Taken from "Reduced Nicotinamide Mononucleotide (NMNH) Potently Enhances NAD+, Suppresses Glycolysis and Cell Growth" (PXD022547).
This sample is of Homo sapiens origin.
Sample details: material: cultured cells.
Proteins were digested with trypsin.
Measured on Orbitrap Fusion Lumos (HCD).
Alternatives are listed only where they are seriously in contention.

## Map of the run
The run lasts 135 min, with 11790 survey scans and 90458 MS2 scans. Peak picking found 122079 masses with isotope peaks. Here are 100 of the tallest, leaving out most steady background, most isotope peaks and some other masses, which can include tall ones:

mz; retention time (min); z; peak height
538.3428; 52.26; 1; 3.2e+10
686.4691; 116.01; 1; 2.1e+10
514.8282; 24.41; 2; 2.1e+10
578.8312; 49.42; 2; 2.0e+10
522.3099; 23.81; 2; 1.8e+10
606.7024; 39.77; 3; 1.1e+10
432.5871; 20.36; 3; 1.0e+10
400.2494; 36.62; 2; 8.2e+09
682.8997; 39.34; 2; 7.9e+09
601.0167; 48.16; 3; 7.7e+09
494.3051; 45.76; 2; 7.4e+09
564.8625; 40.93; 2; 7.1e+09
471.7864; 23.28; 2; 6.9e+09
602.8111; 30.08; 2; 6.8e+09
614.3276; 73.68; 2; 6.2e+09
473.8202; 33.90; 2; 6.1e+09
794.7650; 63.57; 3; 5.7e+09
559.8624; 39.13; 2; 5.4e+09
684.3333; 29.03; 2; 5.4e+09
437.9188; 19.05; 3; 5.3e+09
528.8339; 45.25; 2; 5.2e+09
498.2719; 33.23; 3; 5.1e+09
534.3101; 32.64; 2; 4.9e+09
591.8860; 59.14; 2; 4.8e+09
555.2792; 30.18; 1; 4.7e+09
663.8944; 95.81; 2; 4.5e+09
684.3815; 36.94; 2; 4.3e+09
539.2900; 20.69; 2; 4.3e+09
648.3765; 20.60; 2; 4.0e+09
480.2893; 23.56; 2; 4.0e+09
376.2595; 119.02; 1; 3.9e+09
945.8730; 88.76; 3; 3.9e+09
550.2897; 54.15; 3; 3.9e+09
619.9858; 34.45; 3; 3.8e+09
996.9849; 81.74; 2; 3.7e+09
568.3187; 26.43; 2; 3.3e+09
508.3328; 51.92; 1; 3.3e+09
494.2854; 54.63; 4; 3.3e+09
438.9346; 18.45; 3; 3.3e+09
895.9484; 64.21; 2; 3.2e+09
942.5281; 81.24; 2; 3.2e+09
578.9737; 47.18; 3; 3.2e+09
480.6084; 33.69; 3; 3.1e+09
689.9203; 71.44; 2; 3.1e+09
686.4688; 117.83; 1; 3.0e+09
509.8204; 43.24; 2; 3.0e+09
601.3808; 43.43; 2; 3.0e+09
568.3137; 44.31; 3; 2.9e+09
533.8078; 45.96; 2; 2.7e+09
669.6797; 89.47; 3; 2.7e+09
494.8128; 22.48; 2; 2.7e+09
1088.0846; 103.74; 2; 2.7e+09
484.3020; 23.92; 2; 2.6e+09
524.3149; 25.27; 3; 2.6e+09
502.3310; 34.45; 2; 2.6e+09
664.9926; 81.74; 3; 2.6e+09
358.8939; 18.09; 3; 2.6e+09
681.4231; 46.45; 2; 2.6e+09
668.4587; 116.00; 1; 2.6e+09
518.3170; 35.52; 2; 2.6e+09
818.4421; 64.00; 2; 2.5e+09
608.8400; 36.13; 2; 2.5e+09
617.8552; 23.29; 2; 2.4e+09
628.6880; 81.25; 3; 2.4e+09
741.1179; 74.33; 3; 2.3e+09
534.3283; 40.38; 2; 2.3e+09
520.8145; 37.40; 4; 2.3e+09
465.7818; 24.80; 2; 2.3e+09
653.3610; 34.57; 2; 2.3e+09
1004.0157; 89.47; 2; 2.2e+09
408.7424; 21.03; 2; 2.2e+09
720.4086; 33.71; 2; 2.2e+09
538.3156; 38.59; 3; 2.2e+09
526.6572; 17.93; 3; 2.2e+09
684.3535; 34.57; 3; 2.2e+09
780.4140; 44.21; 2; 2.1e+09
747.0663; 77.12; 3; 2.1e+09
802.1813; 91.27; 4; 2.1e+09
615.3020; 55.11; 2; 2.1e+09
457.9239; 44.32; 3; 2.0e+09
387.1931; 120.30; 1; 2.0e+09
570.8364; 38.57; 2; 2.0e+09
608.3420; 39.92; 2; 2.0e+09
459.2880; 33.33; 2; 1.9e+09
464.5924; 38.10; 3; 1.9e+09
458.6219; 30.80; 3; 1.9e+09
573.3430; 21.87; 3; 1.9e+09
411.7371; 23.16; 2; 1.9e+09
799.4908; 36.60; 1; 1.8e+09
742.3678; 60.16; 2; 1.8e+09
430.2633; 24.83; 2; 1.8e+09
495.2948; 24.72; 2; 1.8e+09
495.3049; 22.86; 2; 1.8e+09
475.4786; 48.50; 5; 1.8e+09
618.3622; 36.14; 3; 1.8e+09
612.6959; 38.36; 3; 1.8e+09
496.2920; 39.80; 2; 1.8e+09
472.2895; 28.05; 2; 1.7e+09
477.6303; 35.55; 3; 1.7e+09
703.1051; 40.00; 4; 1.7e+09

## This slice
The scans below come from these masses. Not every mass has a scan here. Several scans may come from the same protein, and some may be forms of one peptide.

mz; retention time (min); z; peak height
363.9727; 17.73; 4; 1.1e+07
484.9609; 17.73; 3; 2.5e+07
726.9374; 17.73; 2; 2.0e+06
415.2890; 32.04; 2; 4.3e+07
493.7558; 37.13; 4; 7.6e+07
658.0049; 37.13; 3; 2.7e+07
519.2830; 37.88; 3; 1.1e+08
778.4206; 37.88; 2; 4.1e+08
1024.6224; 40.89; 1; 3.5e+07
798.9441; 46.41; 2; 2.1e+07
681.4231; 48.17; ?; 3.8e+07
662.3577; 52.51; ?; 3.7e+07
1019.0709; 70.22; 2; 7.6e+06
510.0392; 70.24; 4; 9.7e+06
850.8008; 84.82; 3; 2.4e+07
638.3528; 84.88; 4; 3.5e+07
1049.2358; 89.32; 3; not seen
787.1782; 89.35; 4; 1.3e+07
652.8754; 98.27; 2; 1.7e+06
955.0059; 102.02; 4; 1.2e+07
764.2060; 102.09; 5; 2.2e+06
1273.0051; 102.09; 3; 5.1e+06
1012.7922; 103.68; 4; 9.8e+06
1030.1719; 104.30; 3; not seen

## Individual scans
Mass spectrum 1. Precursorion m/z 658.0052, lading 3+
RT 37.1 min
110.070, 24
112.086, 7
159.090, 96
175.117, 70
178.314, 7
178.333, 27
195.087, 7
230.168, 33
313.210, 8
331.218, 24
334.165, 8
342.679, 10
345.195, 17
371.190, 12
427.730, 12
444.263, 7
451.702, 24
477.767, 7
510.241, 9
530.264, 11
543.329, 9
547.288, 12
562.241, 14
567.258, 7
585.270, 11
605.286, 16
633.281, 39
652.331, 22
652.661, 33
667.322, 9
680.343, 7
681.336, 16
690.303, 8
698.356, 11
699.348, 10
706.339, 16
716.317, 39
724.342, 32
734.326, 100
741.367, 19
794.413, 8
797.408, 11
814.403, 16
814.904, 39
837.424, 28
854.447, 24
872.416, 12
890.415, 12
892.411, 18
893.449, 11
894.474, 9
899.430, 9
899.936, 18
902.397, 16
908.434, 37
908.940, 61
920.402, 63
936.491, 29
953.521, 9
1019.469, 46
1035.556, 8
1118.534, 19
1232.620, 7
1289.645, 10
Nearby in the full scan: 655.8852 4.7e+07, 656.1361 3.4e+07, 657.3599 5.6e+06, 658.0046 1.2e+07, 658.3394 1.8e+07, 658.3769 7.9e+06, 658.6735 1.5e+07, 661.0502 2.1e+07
Assignments:
* 734.326 = b5
* 159.090 = imm W
* 175.117 = y1
* 920.402 = b6
* 1019.469 = b7
* 633.281 = b4
* 716.317 = b5-H2O
* 230.168 = intact tag
* 652.661 = prec-NH3³⁺ isotope
* 724.342 = y6-NH3
* 936.491 = y8-NH3
* 837.424 = y7-NH3
* 110.070 = imm H
* 854.447 = y7
* 331.218 = y2
* 652.331 = prec-NH3³⁺
* 1118.534 = b8
* 741.367 = y6
* 899.936 = b14²⁺ isotope
* 892.411 = a6
* 345.195 = b1
* 902.397 = b6-H2O
* 605.286 = a4
* 814.403 = y14²⁺
* 562.241 = b3
* 547.288 = y4
* 427.730 = y7²⁺
* 371.190 = y6²⁺
* 530.264 = y4-NH3
* 342.679 = y5²⁺
* 953.521 = y8
* 510.241 = internal-HSER
* 899.430 = b14²⁺
* 667.322 = y5-NH3
* 1035.556 = y9-NH3
* 334.165 = y5-NH3²⁺
* 112.086 = imm R-NH3
* 195.087 = internal-GH
Sequence: [+229.1629]-DC[+57.0215]GATWVVLGHSERR
Confidence: 99%
From: Triosephosphate isomerase (TPI1, P60174)

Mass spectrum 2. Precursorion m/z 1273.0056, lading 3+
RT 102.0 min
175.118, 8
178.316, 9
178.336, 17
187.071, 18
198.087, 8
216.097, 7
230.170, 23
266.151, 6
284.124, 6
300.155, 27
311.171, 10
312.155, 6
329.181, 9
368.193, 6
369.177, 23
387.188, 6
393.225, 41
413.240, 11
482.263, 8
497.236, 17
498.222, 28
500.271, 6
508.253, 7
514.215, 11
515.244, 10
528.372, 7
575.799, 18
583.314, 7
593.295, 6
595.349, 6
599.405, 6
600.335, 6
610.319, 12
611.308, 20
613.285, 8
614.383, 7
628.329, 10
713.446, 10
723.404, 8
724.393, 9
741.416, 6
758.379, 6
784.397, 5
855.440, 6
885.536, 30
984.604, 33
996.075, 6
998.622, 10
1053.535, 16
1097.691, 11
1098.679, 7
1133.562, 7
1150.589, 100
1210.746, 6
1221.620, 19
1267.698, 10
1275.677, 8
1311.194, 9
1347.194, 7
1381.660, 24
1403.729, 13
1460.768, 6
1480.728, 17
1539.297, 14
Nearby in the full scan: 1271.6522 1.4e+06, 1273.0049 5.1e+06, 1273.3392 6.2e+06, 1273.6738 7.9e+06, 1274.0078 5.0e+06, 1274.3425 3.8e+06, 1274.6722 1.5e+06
Assignments:
* 1150.589 = y10
* 393.225 = y3
* 498.222 = b5-NH3
* 300.155 = internal-LGE
* 1381.660 = y12
* 230.170 = intact tag
* 369.177 = b4-NH3
* 611.308 = y11²⁺
* 1221.620 = y11
* 187.071 = internal-GE
* 575.799 = y10²⁺
* 497.236 = b5-H2O
* 1480.728 = y13
* 1053.535 = y9
* 610.319 = b6-H2O
* 514.215 = internal-PADTE
* 413.240 = internal-LGEL
* 311.171 = y5²⁺
* 515.244 = b5
* 628.329 = b6
* 724.393 = b7-NH3
* 329.181 = b3
* 198.087 = b2-H2O
* 613.285 = internal-PADTEV
* 175.118 = y1
* 723.404 = b7-H2O
* 1133.562 = y10-NH3
* 614.383 = internal-NAAK[+229.1629]
* 508.253 = y4
* 216.097 = b2
* 528.372 = internal-AK[+229.1629]V
* 368.193 = b4-H2O
* 387.188 = internal-SLGE
* 855.440 = y7
* 599.405 = internal-AAK[+229.1629]V
* 312.155 = b3-NH3
* 600.335 = a6
* 266.151 = internal-APP
* 741.416 = b7
* 284.124 = internal-PAD
* 784.397 = y6
Sequence: QSLGELIGTLNAAK[+229.1629]VPADTEVVC[+57.0215]APPTAYIDFAR
Confidence: 90%
From: Triosephosphate isomerase (TPI1, P60174)

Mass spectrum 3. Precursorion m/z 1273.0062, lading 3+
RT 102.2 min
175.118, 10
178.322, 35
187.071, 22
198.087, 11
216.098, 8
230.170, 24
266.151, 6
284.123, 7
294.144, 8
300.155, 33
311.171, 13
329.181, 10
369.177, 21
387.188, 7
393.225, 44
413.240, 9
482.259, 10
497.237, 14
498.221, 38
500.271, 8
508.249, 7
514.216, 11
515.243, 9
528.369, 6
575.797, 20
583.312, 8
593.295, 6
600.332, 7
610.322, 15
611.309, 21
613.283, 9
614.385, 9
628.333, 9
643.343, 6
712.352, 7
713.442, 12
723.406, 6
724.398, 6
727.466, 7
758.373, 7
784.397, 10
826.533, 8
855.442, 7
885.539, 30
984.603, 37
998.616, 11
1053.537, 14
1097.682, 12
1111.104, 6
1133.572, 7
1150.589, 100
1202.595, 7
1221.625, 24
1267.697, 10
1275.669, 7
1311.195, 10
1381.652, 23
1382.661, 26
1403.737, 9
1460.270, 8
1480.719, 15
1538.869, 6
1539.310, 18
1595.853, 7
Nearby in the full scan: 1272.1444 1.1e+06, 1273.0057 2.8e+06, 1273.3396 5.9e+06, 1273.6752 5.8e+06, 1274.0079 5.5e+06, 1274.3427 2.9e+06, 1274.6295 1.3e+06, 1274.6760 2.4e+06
Same precursor as scan 2 and at about the same time. The peaks in common include scan 2's y7, y9, y10, y10²⁺, y11, y11²⁺, y12 and y13.
Assignments:
* 1150.589 = y10
* 393.225 = y3
* 498.221 = b5-NH3
* 300.155 = internal-LGE
* 1382.661 = y12 isotope
* 230.170 = intact tag
* 1221.625 = y11
* 1381.652 = y12
* 187.071 = internal-GE
* 369.177 = b4-NH3
* 611.309 = y11²⁺
* 575.797 = y10²⁺
* 610.322 = b6-H2O
* 1480.719 = y13
* 1053.537 = y9
* 497.237 = b5-H2O
* 311.171 = y5²⁺
* 514.216 = internal-PADTE
* 198.087 = b2-H2O
* 329.181 = b3
* 175.118 = y1
* 784.397 = y6
* 614.385 = internal-NAAK[+229.1629]
* 413.240 = internal-LGEL
* 613.283 = internal-PADTEV
* 515.243 = b5
* 628.333 = b6
* 216.098 = b2
* 1133.572 = y10-NH3
* 284.123 = internal-PAD
* 855.442 = y7
* 508.249 = y4
* 387.188 = internal-SLGE
* 600.332 = a6
* 643.343 = internal-PPTAYI
* 1111.104 = b20-NH3²⁺
* 723.406 = b7-H2O
* 528.369 = internal-AK[+229.1629]V
* 266.151 = internal-APP
Sequence: QSLGELIGTLNAAK[+229.1629]VPADTEVVC[+57.0215]APPTAYIDFAR
Confidence: 90%
From: Triosephosphate isomerase (TPI1, P60174)

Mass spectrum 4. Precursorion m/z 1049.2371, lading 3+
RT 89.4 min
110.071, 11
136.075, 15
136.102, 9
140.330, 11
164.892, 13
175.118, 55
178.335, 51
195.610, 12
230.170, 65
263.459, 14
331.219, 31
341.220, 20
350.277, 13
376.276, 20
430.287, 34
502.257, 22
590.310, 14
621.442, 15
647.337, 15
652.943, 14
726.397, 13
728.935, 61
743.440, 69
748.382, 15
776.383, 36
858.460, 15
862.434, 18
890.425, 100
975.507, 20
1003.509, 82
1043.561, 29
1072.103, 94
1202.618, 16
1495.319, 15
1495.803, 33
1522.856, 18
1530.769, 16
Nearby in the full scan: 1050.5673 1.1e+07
Assignments:
* 890.425 = b6
* 1072.103 = y16²⁺
* 1003.509 = b7
* 743.440 = y6
* 230.170 = intact tag
* 728.935 = y10²⁺
* 175.118 = y1
* 776.383 = b5
* 430.287 = b2
* 331.219 = b1
* 1043.561 = prec-NH3³⁺
* 341.220 = internal-LNL
* 975.507 = a7
* 862.434 = a6
* 858.460 = y7
* 136.075 = imm Y
* 748.382 = a5
* 647.337 = b4
* 590.310 = b3
Sequence: [+229.1629]-TVC[+57.0215]GENLPPLTYDQLK[+229.1629]DLNLLDR
Confidence: 99%
From: Lanosterol 14-alpha demethylase (CYP51A1, Q16850)

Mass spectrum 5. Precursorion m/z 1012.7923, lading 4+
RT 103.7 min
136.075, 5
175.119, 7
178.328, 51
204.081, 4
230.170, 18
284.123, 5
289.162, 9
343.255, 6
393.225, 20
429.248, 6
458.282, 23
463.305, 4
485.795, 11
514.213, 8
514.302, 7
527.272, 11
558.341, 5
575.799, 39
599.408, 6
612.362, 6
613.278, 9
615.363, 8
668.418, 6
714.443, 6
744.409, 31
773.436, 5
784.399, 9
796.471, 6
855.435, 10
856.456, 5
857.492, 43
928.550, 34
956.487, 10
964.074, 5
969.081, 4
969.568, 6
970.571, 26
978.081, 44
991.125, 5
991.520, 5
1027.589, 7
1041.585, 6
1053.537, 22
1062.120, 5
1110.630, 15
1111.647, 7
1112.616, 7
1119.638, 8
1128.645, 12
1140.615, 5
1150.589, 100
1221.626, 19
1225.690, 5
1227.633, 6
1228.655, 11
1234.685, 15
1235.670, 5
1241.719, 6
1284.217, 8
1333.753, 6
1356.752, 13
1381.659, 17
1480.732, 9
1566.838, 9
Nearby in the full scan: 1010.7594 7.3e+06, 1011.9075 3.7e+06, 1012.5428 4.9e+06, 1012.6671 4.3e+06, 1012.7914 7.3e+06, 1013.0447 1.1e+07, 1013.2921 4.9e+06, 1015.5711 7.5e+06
Assignments:
* 1150.589 = y10
* 978.081 = b15²⁺
* 857.492 = b6
* 575.799 = y10²⁺
* 928.550 = b14²⁺
* 744.409 = b5
* 970.571 = b7
* 1053.537 = y9
* 393.225 = y3
* 1221.626 = y11
* 230.170 = intact tag
* 1381.659 = y12
* 1110.630 = b9-H2O
* 1234.685 = b20²⁺
* 1356.752 = b11
* 1128.645 = b9
* 527.272 = y9²⁺
* 855.435 = y7
* 956.487 = y8
* 1480.732 = y13
* 784.399 = y6
* 613.278 = internal-PADTEV
* 615.363 = b4
* 514.213 = internal-PADTE
* 1284.217 = b21²⁺
* 1119.638 = b18²⁺
* 1027.589 = b8
* 175.119 = y1
* 969.568 = b15-NH3²⁺
* 1241.719 = b10
* 599.408 = internal-AAK[+229.1629]V
* 1333.753 = b22²⁺
* 284.123 = internal-PAD
* 136.075 = imm Y
* 1062.120 = b17²⁺
* 1225.690 = b20-H2O²⁺
* 558.341 = b3
* 969.081 = b15-H2O²⁺
Sequence: [+229.1629]-QSLGELIGTLN[+0.9840]AAK[+229.1629]VPADTEVVC[+57.0215]APPTAYIDFAR at M+1
Confidence: 90%
From: Triosephosphate isomerase (TPI1, P60174)

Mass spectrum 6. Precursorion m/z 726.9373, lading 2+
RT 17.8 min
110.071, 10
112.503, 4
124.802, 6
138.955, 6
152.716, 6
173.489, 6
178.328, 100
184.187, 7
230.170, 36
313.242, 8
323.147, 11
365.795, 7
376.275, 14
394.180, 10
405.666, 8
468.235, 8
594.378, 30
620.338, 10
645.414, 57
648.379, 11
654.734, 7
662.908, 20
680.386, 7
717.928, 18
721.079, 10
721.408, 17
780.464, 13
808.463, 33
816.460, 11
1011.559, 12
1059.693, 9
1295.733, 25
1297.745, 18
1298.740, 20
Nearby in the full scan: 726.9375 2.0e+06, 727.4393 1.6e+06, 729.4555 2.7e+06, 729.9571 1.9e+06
Assignments:
* 645.414 = y4
* 230.170 = intact tag
* 808.463 = b7
* 594.378 = y8²⁺
* 662.908 = y9²⁺
* 717.928 = prec-H2O²⁺
* 376.275 = y1
* 780.464 = a7
* 323.147 = b4
* 110.071 = imm H
* 394.180 = b5
* 1059.693 = y6
Sequence: AGHGAGK[+229.1629]PTAK[+229.1629]
Confidence: 99%
From: Prolyl endopeptidase (PREP, P48147)

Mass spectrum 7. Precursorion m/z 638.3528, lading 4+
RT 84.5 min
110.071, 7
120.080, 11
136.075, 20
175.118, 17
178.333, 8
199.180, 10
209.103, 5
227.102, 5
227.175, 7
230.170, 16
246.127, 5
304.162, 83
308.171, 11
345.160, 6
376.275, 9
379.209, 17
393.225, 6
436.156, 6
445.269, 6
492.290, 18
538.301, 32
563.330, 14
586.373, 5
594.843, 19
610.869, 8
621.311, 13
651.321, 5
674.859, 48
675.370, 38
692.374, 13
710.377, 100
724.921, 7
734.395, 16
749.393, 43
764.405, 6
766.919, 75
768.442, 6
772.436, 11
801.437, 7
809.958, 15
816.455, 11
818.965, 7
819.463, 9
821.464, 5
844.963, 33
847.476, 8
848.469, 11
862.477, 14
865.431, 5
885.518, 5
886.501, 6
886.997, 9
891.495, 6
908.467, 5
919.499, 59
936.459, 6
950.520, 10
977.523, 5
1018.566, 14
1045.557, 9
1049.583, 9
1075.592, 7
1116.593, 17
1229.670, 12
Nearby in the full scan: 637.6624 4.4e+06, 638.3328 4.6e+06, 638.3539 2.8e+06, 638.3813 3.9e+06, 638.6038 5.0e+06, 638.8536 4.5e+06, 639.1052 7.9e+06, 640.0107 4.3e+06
Assignments:
* 710.377 = y10²⁺
* 304.162 = y2
* 766.919 = b16²⁺
* 919.499 = b10
* 674.859 = y9²⁺
* 749.393 = b8
* 844.963 = y13²⁺
* 538.301 = y7²⁺
* 594.843 = y8²⁺
* 492.290 = b5
* 379.209 = b4
* 175.118 = y1
* 230.170 = intact tag
* 1018.566 = b11
* 862.477 = b9
* 563.330 = b6
* 692.374 = b7
* 308.171 = b3
* 816.455 = y12²⁺
* 110.071 = imm H
* 1075.592 = y7
* 393.225 = internal-AHAL
* 445.269 = y5²⁺
* 345.160 = internal-IAC[+57.0215]
* 209.103 = internal-AH
* 586.373 = internal-K[+229.1629]LD
Sequence: VAHALAEGLGVIAC[+57.0215]IGEK[+229.1629]LDER
Confidence: 99%
From: Triosephosphate isomerase (TPI1, P60174)

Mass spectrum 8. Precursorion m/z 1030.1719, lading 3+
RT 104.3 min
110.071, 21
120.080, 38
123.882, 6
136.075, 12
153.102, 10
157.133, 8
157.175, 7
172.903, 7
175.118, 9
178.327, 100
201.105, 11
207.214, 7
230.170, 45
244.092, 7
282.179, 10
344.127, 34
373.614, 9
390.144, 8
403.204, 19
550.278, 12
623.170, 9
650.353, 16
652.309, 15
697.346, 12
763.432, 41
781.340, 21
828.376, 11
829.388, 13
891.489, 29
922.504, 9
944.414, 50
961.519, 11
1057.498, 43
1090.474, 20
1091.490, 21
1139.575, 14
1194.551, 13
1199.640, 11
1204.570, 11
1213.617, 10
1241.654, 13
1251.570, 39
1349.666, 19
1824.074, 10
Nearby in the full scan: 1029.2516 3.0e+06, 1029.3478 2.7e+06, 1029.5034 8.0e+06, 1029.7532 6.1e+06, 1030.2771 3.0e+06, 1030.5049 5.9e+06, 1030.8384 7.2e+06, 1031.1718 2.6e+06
Assignments:
* 944.414 = y7
* 230.170 = intact tag
* 1057.498 = y8
* 763.432 = b4
* 1251.570 = y10
* 120.080 = imm F
* 891.489 = b5
* 110.071 = imm H
* 781.340 = y6
* 1349.666 = b10
* 650.353 = b3
* 652.309 = y5
* 1194.551 = y9
* 136.075 = imm Y
* 175.118 = y1
* 244.092 = internal-QD
Sequence: [+229.1629]-WSFLQGQDSAIFDLGHLYEEYQGR
Confidence: 90%
From: Keratin, type II cytoskeletal 80 (KRT80, Q6KB66) (or a close relative), a common contaminant

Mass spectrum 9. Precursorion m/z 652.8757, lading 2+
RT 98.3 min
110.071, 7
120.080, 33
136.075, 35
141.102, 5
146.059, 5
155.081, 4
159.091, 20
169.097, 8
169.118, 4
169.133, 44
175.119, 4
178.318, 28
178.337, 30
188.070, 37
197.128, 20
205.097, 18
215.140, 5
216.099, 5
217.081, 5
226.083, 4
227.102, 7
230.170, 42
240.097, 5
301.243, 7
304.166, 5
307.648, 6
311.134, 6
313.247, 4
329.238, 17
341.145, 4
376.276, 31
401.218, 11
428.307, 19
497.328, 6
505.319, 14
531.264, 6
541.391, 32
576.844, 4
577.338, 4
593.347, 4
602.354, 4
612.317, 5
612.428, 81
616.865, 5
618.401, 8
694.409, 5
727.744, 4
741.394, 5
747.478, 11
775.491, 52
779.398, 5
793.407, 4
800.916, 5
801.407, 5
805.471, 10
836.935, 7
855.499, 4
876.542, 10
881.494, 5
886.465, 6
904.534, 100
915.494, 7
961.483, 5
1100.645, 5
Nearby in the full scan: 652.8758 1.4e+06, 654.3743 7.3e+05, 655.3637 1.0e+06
Assignments:
* 904.534 = b6
* 612.428 = b4
* 775.491 = b5
* 169.133 = internal-PV-CO
* 230.170 = intact tag
* 136.075 = imm Y
* 541.391 = b3
* 197.128 = internal-PV
* 159.091 = imm W
* 428.307 = b2
* 205.097 = y1
* 329.238 = b1
* 401.218 = y3
* 876.542 = a6
* 227.102 = internal-EP
* 301.243 = a1
* 304.166 = y2
* 1100.645 = b8
Sequence: [+229.1629]-VVLAYEPVW
Confidence: 99%
From: Triosephosphate isomerase (TPI1, P60174)

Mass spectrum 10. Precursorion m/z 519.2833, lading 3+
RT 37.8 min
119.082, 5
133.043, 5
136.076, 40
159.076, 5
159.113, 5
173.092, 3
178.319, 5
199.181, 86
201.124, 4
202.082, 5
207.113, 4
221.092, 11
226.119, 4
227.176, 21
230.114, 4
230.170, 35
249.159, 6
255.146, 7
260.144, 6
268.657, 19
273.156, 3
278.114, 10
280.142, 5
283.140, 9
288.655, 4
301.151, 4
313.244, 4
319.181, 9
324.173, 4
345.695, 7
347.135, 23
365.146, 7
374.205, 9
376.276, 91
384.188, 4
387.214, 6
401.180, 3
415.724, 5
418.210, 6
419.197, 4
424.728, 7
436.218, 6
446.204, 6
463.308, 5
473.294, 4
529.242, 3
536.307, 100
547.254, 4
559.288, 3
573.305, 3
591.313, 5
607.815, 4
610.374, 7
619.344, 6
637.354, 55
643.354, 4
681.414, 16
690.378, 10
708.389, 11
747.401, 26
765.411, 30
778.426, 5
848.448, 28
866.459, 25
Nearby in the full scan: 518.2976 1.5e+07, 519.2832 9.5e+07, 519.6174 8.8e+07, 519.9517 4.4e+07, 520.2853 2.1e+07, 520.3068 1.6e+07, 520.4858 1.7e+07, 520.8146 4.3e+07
Assignments:
* 536.307 = y2
* 376.276 = y1
* 199.181 = a2
* 637.354 = y3
* 136.076 = imm Y
* 230.170 = intact tag
* 765.411 = y5
* 848.448 = b9
* 747.401 = y5-H2O
* 866.459 = y6
* 227.176 = b2
* 268.657 = y2²⁺
* 708.389 = y4
* 221.092 = internal-YG
* 278.114 = internal-YGG
* 690.378 = b7
* 374.205 = y5-H2O²⁺
* 319.181 = y3²⁺
* 424.728 = y6-H2O²⁺
* 365.146 = internal-YGGS
* 345.695 = y4-H2O²⁺
* 260.144 = y2-NH3²⁺
* 619.344 = y3-H2O
* 778.426 = prec²⁺
* 133.043 = imm C(cam)
* 202.082 = internal-GGS
* 159.076 = internal-TG
* 591.313 = b6
* 230.114 = internal-TGA
* 201.124 = internal-VT
* 301.151 = internal-GGSV
* 173.092 = internal-AT
* 573.305 = b6-H2O
Sequence: IIYGGSVTGATC[+57.0215]K[+229.1629]
Confidence: 99%
From: Triosephosphate isomerase (TPI1, P60174)

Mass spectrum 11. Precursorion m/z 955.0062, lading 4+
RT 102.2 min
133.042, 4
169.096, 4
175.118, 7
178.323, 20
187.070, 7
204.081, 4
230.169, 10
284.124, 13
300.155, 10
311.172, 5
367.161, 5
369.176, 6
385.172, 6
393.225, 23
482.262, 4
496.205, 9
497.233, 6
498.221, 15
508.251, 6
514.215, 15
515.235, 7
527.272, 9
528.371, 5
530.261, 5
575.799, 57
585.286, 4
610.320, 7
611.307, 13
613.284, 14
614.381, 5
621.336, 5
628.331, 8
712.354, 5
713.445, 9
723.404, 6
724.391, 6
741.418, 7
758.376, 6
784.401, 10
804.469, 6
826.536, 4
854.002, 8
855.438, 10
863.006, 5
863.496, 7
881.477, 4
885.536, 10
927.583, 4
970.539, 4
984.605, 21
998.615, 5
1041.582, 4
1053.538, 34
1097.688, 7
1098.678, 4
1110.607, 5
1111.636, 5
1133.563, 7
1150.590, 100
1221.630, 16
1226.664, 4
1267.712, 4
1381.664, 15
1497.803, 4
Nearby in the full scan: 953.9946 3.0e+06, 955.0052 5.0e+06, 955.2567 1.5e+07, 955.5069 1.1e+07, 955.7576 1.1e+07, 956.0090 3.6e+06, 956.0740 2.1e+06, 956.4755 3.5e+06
Same neutral mass as scan 2, at another charge and at about the same time. Recurring here: scan 2's y5²⁺, y6, y7, y9, y10, y10²⁺, y11 and y12.
Assignments:
* 1150.590 = y10
* 575.799 = y10²⁺
* 1053.538 = y9
* 393.225 = y3
* 1221.630 = y11
* 1381.664 = y12
* 514.215 = internal-PADTE
* 498.221 = b5-NH3
* 613.284 = internal-PADTEV
* 284.124 = internal-PAD
* 230.169 = intact tag
* 300.155 = internal-LGE
* 784.401 = y6
* 855.438 = y7
* 527.272 = y9²⁺
* 628.331 = b6
* 854.002 = b15-H2O²⁺
* 187.070 = internal-GE
* 1133.563 = y10-NH3
* 741.418 = b7
* 610.320 = b6-H2O
* 175.118 = y1
* 508.251 = y4
* 497.233 = b5-H2O
* 804.469 = b14-H2O²⁺
* 369.176 = b4-NH3
* 723.404 = b7-H2O
* 385.172 = internal-PADT
* 724.391 = b7-NH3
* 614.381 = internal-NAAK[+229.1629]
* 863.006 = b15²⁺
* 621.336 = y5
* 528.371 = internal-AK[+229.1629]V
* 311.172 = y5²⁺
* 530.261 = internal-PPTAY
* 1110.607 = b20-H2O²⁺
* 169.096 = internal-PA
* 133.042 = imm C(cam)
* 881.477 = b9-H2O
Sequence: QSLGELIGTLNAAK[+229.1629]VPADTEVVC[+57.0215]APPTAYIDFAR
Confidence: 90%
From: Triosephosphate isomerase (TPI1, P60174)

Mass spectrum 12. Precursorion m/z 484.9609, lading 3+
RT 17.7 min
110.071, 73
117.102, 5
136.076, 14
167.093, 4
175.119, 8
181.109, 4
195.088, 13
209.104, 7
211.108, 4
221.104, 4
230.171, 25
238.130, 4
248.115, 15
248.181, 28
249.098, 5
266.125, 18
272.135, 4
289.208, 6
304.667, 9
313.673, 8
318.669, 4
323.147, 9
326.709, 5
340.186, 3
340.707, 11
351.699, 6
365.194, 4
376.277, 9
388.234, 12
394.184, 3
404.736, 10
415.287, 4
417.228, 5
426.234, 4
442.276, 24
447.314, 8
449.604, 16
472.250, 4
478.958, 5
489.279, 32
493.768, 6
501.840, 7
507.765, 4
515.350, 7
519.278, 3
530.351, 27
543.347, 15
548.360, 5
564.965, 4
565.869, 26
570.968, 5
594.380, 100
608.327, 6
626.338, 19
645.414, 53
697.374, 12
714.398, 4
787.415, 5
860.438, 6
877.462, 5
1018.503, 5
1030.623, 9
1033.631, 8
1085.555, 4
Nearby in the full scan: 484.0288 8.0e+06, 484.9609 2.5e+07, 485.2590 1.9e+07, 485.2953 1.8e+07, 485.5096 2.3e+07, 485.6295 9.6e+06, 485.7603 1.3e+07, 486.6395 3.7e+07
Same neutral mass as scan 6, in a different charge state and at about the same time. Recurring here: scan 6's b4, b5, y1, y4 and y8²⁺.
Assignments:
* 594.380 = y8²⁺
* 110.071 = imm H
* 645.414 = y4
* 530.351 = y6²⁺
* 565.869 = y7²⁺
* 230.171 = intact tag
* 442.276 = y9³⁺
* 266.125 = b3
* 248.115 = b3-H2O
* 543.347 = internal-GAGK[+229.1629]
* 195.088 = internal-GH
* 404.736 = b7²⁺
* 323.147 = b4
* 376.277 = y1
* 447.314 = y2
* 501.840 = y5²⁺
* 548.360 = y3
* 478.958 = prec-H2O³⁺
* 415.287 = internal-GK[+229.1629]
* 238.130 = a3
* 167.093 = internal-GH-CO
* 394.184 = b5
Sequence: AGHGAGK[+229.1629]PTAK[+229.1629]
Confidence: 99%
From: Prolyl endopeptidase (PREP, P48147)

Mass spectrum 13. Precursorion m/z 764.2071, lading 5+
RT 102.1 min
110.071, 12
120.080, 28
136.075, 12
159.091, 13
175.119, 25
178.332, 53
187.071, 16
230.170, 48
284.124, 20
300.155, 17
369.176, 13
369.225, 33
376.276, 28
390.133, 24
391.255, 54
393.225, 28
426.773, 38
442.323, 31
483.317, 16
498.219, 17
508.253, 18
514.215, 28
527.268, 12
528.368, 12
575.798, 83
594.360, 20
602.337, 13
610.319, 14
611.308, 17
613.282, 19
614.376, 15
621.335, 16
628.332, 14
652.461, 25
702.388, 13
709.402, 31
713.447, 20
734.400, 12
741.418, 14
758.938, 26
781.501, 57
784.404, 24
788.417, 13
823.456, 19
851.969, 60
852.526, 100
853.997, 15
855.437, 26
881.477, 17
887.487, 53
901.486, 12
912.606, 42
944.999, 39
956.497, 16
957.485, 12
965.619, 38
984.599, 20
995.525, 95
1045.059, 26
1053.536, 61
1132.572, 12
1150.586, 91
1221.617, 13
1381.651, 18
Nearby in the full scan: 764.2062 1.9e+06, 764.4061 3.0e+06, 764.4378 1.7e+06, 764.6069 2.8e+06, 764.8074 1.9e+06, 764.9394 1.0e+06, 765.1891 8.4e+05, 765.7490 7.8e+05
Same neutral mass as scan 3, in a different charge state and at about the same time. Shared peaks include scan 3's y6, y7, y9, y10, y10²⁺, y11, y11²⁺ and y12.
Assignments:
* 995.525 = b10-NH3
* 1150.586 = y10
* 575.798 = y10²⁺
* 1053.536 = y9
* 230.170 = intact tag
* 514.215 = internal-PADTE
* 120.080 = imm F
* 393.225 = y3
* 855.437 = y7
* 175.119 = y1
* 784.404 = y6
* 284.124 = internal-PAD
* 613.282 = internal-PADTEV
* 1381.651 = y12
* 508.253 = y4
* 498.219 = b5-NH3
* 611.308 = y11²⁺
* 881.477 = b9-H2O
* 300.155 = internal-LGE
* 956.497 = y8
* 621.335 = y5
* 853.997 = b15-H2O²⁺
* 741.418 = b7
* 610.319 = b6-H2O
* 628.332 = b6
* 369.176 = b4-NH3
* 1221.617 = y11
* 1132.572 = y10-H2O
* 527.268 = y9²⁺
* 528.368 = internal-AK[+229.1629]V
* 136.075 = imm Y
Sequence: QSLGELIGTLNAAK[+229.1629]VPADTEVVC[+57.0215]APPTAYIDFAR
Confidence: 90%
From: Triosephosphate isomerase (TPI1, P60174)

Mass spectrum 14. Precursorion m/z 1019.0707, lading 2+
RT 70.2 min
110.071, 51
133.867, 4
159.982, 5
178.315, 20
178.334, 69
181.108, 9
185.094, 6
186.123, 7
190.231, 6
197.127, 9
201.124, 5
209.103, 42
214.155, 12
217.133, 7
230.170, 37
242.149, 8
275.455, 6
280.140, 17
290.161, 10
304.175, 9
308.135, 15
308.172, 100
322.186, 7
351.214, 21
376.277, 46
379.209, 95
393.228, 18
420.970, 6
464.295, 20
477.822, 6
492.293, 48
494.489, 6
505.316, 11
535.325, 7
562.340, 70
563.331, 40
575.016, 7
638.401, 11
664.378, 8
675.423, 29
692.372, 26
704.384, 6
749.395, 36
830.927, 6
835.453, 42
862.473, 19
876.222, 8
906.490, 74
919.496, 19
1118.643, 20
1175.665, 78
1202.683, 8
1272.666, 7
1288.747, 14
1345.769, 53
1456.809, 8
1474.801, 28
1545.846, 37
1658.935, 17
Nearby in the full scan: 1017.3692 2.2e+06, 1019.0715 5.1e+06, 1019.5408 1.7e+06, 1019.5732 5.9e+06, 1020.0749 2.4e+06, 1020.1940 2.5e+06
Relative to scan 7, this peptide measures about 513.26 Da lighter. The peaks in common include scan 7's b3, b4, b5, b6, b7, b8, b9 and b10. Shifted by that mass: scan 7's y7 to 562.340 (y3 here).
Assignments:
* 308.172 = b3
* 379.209 = b4
* 1175.665 = y9
* 906.490 = y6
* 562.340 = y3
* 1345.769 = y11
* 110.071 = imm H
* 492.293 = b5
* 376.277 = y1
* 209.103 = internal-AH
* 835.453 = y5
* 563.331 = b6
* 1545.846 = y13
* 230.170 = intact tag
* 749.395 = b8
* 675.423 = y4
* 1474.801 = y12
* 692.372 = b7
* 351.214 = a4
* 464.295 = a5
* 1118.643 = y8
* 919.496 = b10
* 862.473 = b9
* 1658.935 = y14
* 280.140 = internal-AHA
* 1288.747 = y10
* 505.316 = y2
* 290.161 = b3-H2O
* 181.108 = internal-AH-CO
* 664.378 = y11-H2O²⁺
* 1202.683 = b13
* 1456.809 = y12-H2O
* 322.186 = internal-HAL
Sequence: VAHALAEGLGVIAC[+57.0215]IGEK[+229.1629]
Confidence: 99%
From: Triosephosphate isomerase (TPI1, P60174)

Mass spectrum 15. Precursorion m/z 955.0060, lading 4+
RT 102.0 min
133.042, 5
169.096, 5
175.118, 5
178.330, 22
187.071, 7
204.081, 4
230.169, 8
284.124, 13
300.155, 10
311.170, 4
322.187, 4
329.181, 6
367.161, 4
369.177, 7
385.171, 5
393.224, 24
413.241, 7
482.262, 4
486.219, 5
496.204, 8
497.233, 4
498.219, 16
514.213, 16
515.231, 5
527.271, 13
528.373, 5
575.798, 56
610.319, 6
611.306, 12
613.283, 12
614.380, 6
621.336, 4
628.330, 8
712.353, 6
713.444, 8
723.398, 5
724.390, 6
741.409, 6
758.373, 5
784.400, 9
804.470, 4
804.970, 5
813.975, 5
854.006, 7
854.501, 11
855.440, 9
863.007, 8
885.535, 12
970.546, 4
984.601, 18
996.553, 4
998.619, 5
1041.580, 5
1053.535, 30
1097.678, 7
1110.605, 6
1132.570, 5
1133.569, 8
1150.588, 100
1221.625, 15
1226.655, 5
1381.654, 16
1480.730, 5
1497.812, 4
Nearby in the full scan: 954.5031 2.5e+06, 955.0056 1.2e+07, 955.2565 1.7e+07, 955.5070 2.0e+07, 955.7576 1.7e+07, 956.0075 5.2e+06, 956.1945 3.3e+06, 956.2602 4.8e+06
The same neutral mass as scan 2, at another charge and at about the same time. Recurring here: scan 2's y6, y7, y9, y10, y10²⁺, y11, y12 and y13.
Assignments:
* 1150.588 = y10
* 575.798 = y10²⁺
* 1053.535 = y9
* 393.224 = y3
* 498.219 = b5-NH3
* 514.213 = internal-PADTE
* 1381.654 = y12
* 1221.625 = y11
* 284.124 = internal-PAD
* 527.271 = y9²⁺
* 613.283 = internal-PADTEV
* 854.501 = b15-NH3²⁺
* 300.155 = internal-LGE
* 855.440 = y7
* 784.400 = y6
* 863.007 = b15²⁺
* 628.330 = b6
* 230.169 = intact tag
* 1133.569 = y10-NH3
* 187.071 = internal-GE
* 854.006 = b15-H2O²⁺
* 413.241 = internal-LGEL
* 369.177 = b4-NH3
* 1110.605 = b20-H2O²⁺
* 724.390 = b7-NH3
* 610.319 = b6-H2O
* 614.380 = internal-NAAK[+229.1629]
* 329.181 = b3
* 741.409 = b7
* 528.373 = internal-AK[+229.1629]V
* 804.970 = b14-H2O²⁺ isotope
* 385.171 = internal-PADT
* 169.096 = internal-PA
* 723.398 = b7-H2O
* 1132.570 = y10-H2O
* 1480.730 = y13
* 133.042 = imm C(cam)
* 175.118 = y1
* 621.336 = y5
* 497.233 = b5-H2O
* 311.170 = y5²⁺
* 804.470 = b14-H2O²⁺
Sequence: QSLGELIGTLNAAK[+229.1629]VPADTEVVC[+57.0215]APPTAYIDFAR
Confidence: 90%
From: Triosephosphate isomerase (TPI1, P60174)

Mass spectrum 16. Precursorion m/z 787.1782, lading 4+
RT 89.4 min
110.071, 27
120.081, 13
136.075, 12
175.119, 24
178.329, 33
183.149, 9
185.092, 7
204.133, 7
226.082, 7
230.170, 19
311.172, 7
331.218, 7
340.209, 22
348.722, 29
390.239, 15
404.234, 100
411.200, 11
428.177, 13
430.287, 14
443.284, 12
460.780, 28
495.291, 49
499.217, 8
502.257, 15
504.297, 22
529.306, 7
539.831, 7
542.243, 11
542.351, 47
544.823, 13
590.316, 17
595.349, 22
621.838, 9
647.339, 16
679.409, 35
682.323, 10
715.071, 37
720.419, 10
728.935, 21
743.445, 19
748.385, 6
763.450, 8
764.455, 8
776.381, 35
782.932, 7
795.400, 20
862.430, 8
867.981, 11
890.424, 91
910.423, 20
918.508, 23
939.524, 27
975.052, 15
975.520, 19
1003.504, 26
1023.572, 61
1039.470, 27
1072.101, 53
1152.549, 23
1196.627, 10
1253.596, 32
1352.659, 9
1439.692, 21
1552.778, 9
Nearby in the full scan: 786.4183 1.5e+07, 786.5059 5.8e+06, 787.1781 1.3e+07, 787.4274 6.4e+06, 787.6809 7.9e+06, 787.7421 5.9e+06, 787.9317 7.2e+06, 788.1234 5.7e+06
Same neutral mass as scan 4, at another charge and at about the same time. The peaks in common include that scan's b4, b5, b6, b7, y1, y6, y10²⁺ and y16²⁺.
Assignments:
* 890.424 = b6
* 1023.572 = y15²⁺
* 1072.101 = y16²⁺
* 715.071 = y16³⁺
* 776.381 = b5
* 1003.504 = b7
* 175.119 = y1
* 918.508 = y13²⁺
* 728.935 = y10²⁺
* 230.170 = intact tag
* 743.445 = y6
* 590.316 = b3
* 647.339 = b4
* 975.052 = y14²⁺
* 430.287 = b2
* 136.075 = imm Y
* 867.981 = y12²⁺
* 720.419 = y10-NH3²⁺
* 862.430 = a6
* 331.218 = b1
* 748.385 = a5
Sequence: [+229.1629]-TVC[+57.0215]GENLPPLTYDQLK[+229.1629]DLNLLDR
Confidence: 99%
From: Lanosterol 14-alpha demethylase (CYP51A1, Q16850)

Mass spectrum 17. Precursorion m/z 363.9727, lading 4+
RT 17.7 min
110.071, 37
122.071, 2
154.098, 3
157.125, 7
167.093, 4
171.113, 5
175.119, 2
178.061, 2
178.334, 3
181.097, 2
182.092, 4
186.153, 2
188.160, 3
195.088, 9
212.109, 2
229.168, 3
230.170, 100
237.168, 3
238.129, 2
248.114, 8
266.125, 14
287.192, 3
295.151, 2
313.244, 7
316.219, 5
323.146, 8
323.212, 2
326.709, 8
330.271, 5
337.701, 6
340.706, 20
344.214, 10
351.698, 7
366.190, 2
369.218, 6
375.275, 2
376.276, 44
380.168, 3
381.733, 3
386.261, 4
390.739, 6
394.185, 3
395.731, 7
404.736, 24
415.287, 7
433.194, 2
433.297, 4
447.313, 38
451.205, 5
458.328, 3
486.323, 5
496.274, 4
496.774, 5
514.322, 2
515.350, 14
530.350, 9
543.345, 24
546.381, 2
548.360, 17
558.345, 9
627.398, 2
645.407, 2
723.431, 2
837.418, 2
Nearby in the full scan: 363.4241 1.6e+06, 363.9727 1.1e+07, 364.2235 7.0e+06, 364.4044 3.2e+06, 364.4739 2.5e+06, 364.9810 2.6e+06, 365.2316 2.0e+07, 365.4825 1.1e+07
The same neutral mass as scan 12, in a different charge state and at about the same time. The peaks in common include that scan's b3, b4, b5, b7²⁺, y1, y2, y3 and y6²⁺.
Assignments:
* 230.170 = intact tag
* 376.276 = y1
* 447.313 = y2
* 110.071 = imm H
* 404.736 = b7²⁺
* 543.345 = internal-GAGK[+229.1629]
* 548.360 = y3
* 266.125 = b3
* 530.350 = y6²⁺
* 323.146 = b4
* 248.114 = b3-H2O
* 395.731 = b7-H2O²⁺
* 486.323 = internal-AGK[+229.1629]
* 451.205 = b6
* 394.185 = b5
* 295.151 = a4
* 627.398 = y4-H2O
* 238.129 = a3
* 366.190 = a5
* 323.212 = y4²⁺
* 433.194 = b6-H2O
Sequence: AGHGAGK[+229.1629]PTAK[+229.1629]
Confidence: 99%
From: Prolyl endopeptidase (PREP, P48147)

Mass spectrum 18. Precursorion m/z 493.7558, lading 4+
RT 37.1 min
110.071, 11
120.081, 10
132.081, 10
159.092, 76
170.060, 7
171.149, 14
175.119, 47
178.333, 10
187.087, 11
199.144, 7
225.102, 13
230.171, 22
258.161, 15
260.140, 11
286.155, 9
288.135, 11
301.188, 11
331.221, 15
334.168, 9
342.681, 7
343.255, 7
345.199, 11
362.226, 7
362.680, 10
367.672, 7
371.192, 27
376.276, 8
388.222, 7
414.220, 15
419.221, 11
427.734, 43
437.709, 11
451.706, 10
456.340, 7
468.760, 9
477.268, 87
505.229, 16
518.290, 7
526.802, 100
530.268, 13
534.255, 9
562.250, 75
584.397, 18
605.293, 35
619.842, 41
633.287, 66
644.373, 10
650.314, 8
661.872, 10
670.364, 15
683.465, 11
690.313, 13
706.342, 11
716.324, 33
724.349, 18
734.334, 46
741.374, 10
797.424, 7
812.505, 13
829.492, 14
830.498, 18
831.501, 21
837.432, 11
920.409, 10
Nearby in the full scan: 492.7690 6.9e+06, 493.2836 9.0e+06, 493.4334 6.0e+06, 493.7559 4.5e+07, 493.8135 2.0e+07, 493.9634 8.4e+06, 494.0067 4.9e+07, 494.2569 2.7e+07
The same neutral mass as scan 1, at another charge and at about the same time. Recurring here: scan 1's b5, b6, y1, y2, y5²⁺, y6, y6²⁺ and y7²⁺.
Assignments:
* 526.802 = y9²⁺
* 477.268 = y8²⁺
* 159.092 = imm W
* 562.250 = b3
* 633.287 = b4
* 175.119 = y1
* 734.334 = b5
* 427.734 = y7²⁺
* 619.842 = y10²⁺
* 605.293 = a4
* 716.324 = b5-H2O
* 371.192 = y6²⁺
* 230.171 = intact tag
* 724.349 = y6-NH3
* 505.229 = b2
* 331.221 = y2
* 258.161 = internal-WV-CO
* 670.364 = y11²⁺
* 171.149 = internal-VV-CO
* 530.268 = y4-NH3
* 110.071 = imm H
* 260.140 = internal-TW-CO
* 706.342 = a5
* 345.199 = b1
* 837.432 = y7-NH3
* 288.135 = internal-TW
* 419.221 = y7-NH3²⁺
* 741.374 = y6
* 362.680 = y6-NH3²⁺
* 920.409 = b6
* 534.255 = a3
* 334.168 = y5-NH3²⁺
* 286.155 = internal-WV
* 518.290 = y9-NH3²⁺
* 199.144 = internal-VV
* 342.681 = y5²⁺
Sequence: [+229.1629]-DC[+57.0215]GATWVVLGHSERR
Confidence: 99%
From: Triosephosphate isomerase (TPI1, P60174)

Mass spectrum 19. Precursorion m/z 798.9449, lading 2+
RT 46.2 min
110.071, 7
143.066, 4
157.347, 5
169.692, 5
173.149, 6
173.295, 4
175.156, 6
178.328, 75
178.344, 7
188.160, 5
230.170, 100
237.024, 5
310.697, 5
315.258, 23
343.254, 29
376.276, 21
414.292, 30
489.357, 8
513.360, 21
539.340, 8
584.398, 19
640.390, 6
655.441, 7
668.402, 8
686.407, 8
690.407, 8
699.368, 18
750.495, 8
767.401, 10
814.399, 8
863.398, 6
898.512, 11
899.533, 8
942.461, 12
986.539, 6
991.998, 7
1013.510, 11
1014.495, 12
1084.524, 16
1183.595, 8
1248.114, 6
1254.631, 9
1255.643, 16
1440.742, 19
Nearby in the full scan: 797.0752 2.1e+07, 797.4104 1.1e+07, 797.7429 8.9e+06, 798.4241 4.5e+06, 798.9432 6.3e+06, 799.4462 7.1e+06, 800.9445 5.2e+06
Assignments:
* 230.170 = intact tag
* 414.292 = b2
* 343.254 = b1
* 315.258 = a1
* 513.360 = b3
* 376.276 = y1
* 584.398 = b4
* 699.368 = y3
* 1084.524 = y7
* 942.461 = y5
* 898.512 = b7
* 1254.631 = y9
* 1183.595 = y8
* 814.399 = y4
* 539.340 = y2
* 655.441 = b5
Sequence: [+229.1629]-IAVAAQN[+0.9840]C[+57.0215]YK[+229.1629]
Confidence: 98%
From: Triosephosphate isomerase (TPI1, P60174)

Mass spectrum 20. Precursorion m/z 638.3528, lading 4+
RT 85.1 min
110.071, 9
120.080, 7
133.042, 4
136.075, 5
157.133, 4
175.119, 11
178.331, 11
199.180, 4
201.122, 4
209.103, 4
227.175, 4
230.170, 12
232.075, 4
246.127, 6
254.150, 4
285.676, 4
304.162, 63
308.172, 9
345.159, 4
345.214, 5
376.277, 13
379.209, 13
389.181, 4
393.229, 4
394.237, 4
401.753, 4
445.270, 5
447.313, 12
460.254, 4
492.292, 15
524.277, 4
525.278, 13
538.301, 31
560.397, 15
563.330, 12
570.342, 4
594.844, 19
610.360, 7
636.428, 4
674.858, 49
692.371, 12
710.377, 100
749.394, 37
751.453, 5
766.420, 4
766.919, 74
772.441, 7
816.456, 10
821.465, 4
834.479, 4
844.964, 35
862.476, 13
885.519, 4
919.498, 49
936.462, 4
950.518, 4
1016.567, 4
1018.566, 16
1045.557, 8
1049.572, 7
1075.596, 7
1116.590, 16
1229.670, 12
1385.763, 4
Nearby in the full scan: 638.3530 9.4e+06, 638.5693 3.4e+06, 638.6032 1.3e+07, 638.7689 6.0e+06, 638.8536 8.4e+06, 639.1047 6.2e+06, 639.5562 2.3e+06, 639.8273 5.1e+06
Same precursor as scan 7. Shared peaks include that scan's y5²⁺, y7, y7²⁺, y8²⁺, y9²⁺, y10²⁺, y12²⁺ and y13²⁺.
Assignments:
* 710.377 = y10²⁺
* 766.919 = b16²⁺
* 304.162 = y2
* 674.858 = y9²⁺
* 919.498 = b10
* 749.394 = b8
* 844.964 = y13²⁺
* 538.301 = y7²⁺
* 594.844 = y8²⁺
* 1018.566 = b11
* 492.292 = b5
* 379.209 = b4
* 862.476 = b9
* 563.330 = b6
* 692.371 = b7
* 230.170 = intact tag
* 175.119 = y1
* 816.456 = y12²⁺
* 110.071 = imm H
* 308.172 = b3
* 1075.596 = y7
* 445.270 = y5²⁺
* 834.479 = a9
* 209.103 = internal-AH
* 345.159 = internal-IAC[+57.0215]
* 232.075 = internal-AC[+57.0215]
* 133.042 = imm C(cam)
* 460.254 = b10²⁺
Sequence: VAHALAEGLGVIAC[+57.0215]IGEK[+229.1629]LDER
Confidence: 99%
From: Triosephosphate isomerase (TPI1, P60174)

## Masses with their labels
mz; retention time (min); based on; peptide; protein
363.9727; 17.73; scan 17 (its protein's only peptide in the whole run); AGHGAGK[+229.1629]PTAK[+229.1629]; PREP (rests on one peptide)
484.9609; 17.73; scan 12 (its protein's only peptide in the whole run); AGHGAGK[+229.1629]PTAK[+229.1629]; PREP (rests on one peptide)
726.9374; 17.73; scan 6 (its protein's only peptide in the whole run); AGHGAGK[+229.1629]PTAK[+229.1629]; PREP (rests on one peptide)
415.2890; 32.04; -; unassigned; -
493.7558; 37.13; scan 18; [+229.1629]-DC[+57.0215]GATWVVLGHSERR; TPI1
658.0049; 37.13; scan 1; [+229.1629]-DC[+57.0215]GATWVVLGHSERR; TPI1
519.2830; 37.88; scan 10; IIYGGSVTGATC[+57.0215]K[+229.1629]; TPI1
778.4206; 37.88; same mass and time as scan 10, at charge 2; IIYGGSVTGATC[+57.0215]K[+229.1629]; TPI1
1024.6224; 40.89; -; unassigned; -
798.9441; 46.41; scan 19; [+229.1629]-IAVAAQN[+0.9840]C[+57.0215]YK[+229.1629]; TPI1
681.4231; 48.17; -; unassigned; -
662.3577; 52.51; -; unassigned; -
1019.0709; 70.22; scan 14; VAHALAEGLGVIAC[+57.0215]IGEK[+229.1629]; TPI1
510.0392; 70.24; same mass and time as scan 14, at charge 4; VAHALAEGLGVIAC[+57.0215]IGEK[+229.1629]; TPI1
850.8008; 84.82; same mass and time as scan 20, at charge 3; VAHALAEGLGVIAC[+57.0215]IGEK[+229.1629]LDER; TPI1
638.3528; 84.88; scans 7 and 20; VAHALAEGLGVIAC[+57.0215]IGEK[+229.1629]LDER; TPI1
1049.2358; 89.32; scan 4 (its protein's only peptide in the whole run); [+229.1629]-TVC[+57.0215]GENLPPLTYDQLK[+229.1629]DLNLLDR; CYP51A1 (rests on one peptide)
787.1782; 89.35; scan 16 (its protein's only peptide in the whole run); [+229.1629]-TVC[+57.0215]GENLPPLTYDQLK[+229.1629]DLNLLDR; CYP51A1 (rests on one peptide)
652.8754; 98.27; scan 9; [+229.1629]-VVLAYEPVW; TPI1
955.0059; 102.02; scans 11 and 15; QSLGELIGTLNAAK[+229.1629]VPADTEVVC[+57.0215]APPTAYIDFAR; TPI1
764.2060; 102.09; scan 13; QSLGELIGTLNAAK[+229.1629]VPADTEVVC[+57.0215]APPTAYIDFAR; TPI1
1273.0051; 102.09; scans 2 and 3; QSLGELIGTLNAAK[+229.1629]VPADTEVVC[+57.0215]APPTAYIDFAR; TPI1
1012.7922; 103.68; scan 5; [+229.1629]-QSLGELIGTLN[+0.9840]AAK[+229.1629]VPADTEVVC[+57.0215]APPTAYIDFAR at M+1; TPI1
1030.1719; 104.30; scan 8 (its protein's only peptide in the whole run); [+229.1629]-WSFLQGQDSAIFDLGHLYEEYQGR; KRT80 (or a close relative), a contaminant (rests on one peptide)

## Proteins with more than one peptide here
- Scans 1, 2, 3, 5, 7, 9, 10, 11, 13, 14, 15, 18, 19 and 20: 7 peptides of Triosephosphate isomerase (TPI1, P60174). These scans cover residues 20-53, 60-69, 86-100, 114-135, 161-169 and 207-219 of its 249 residues.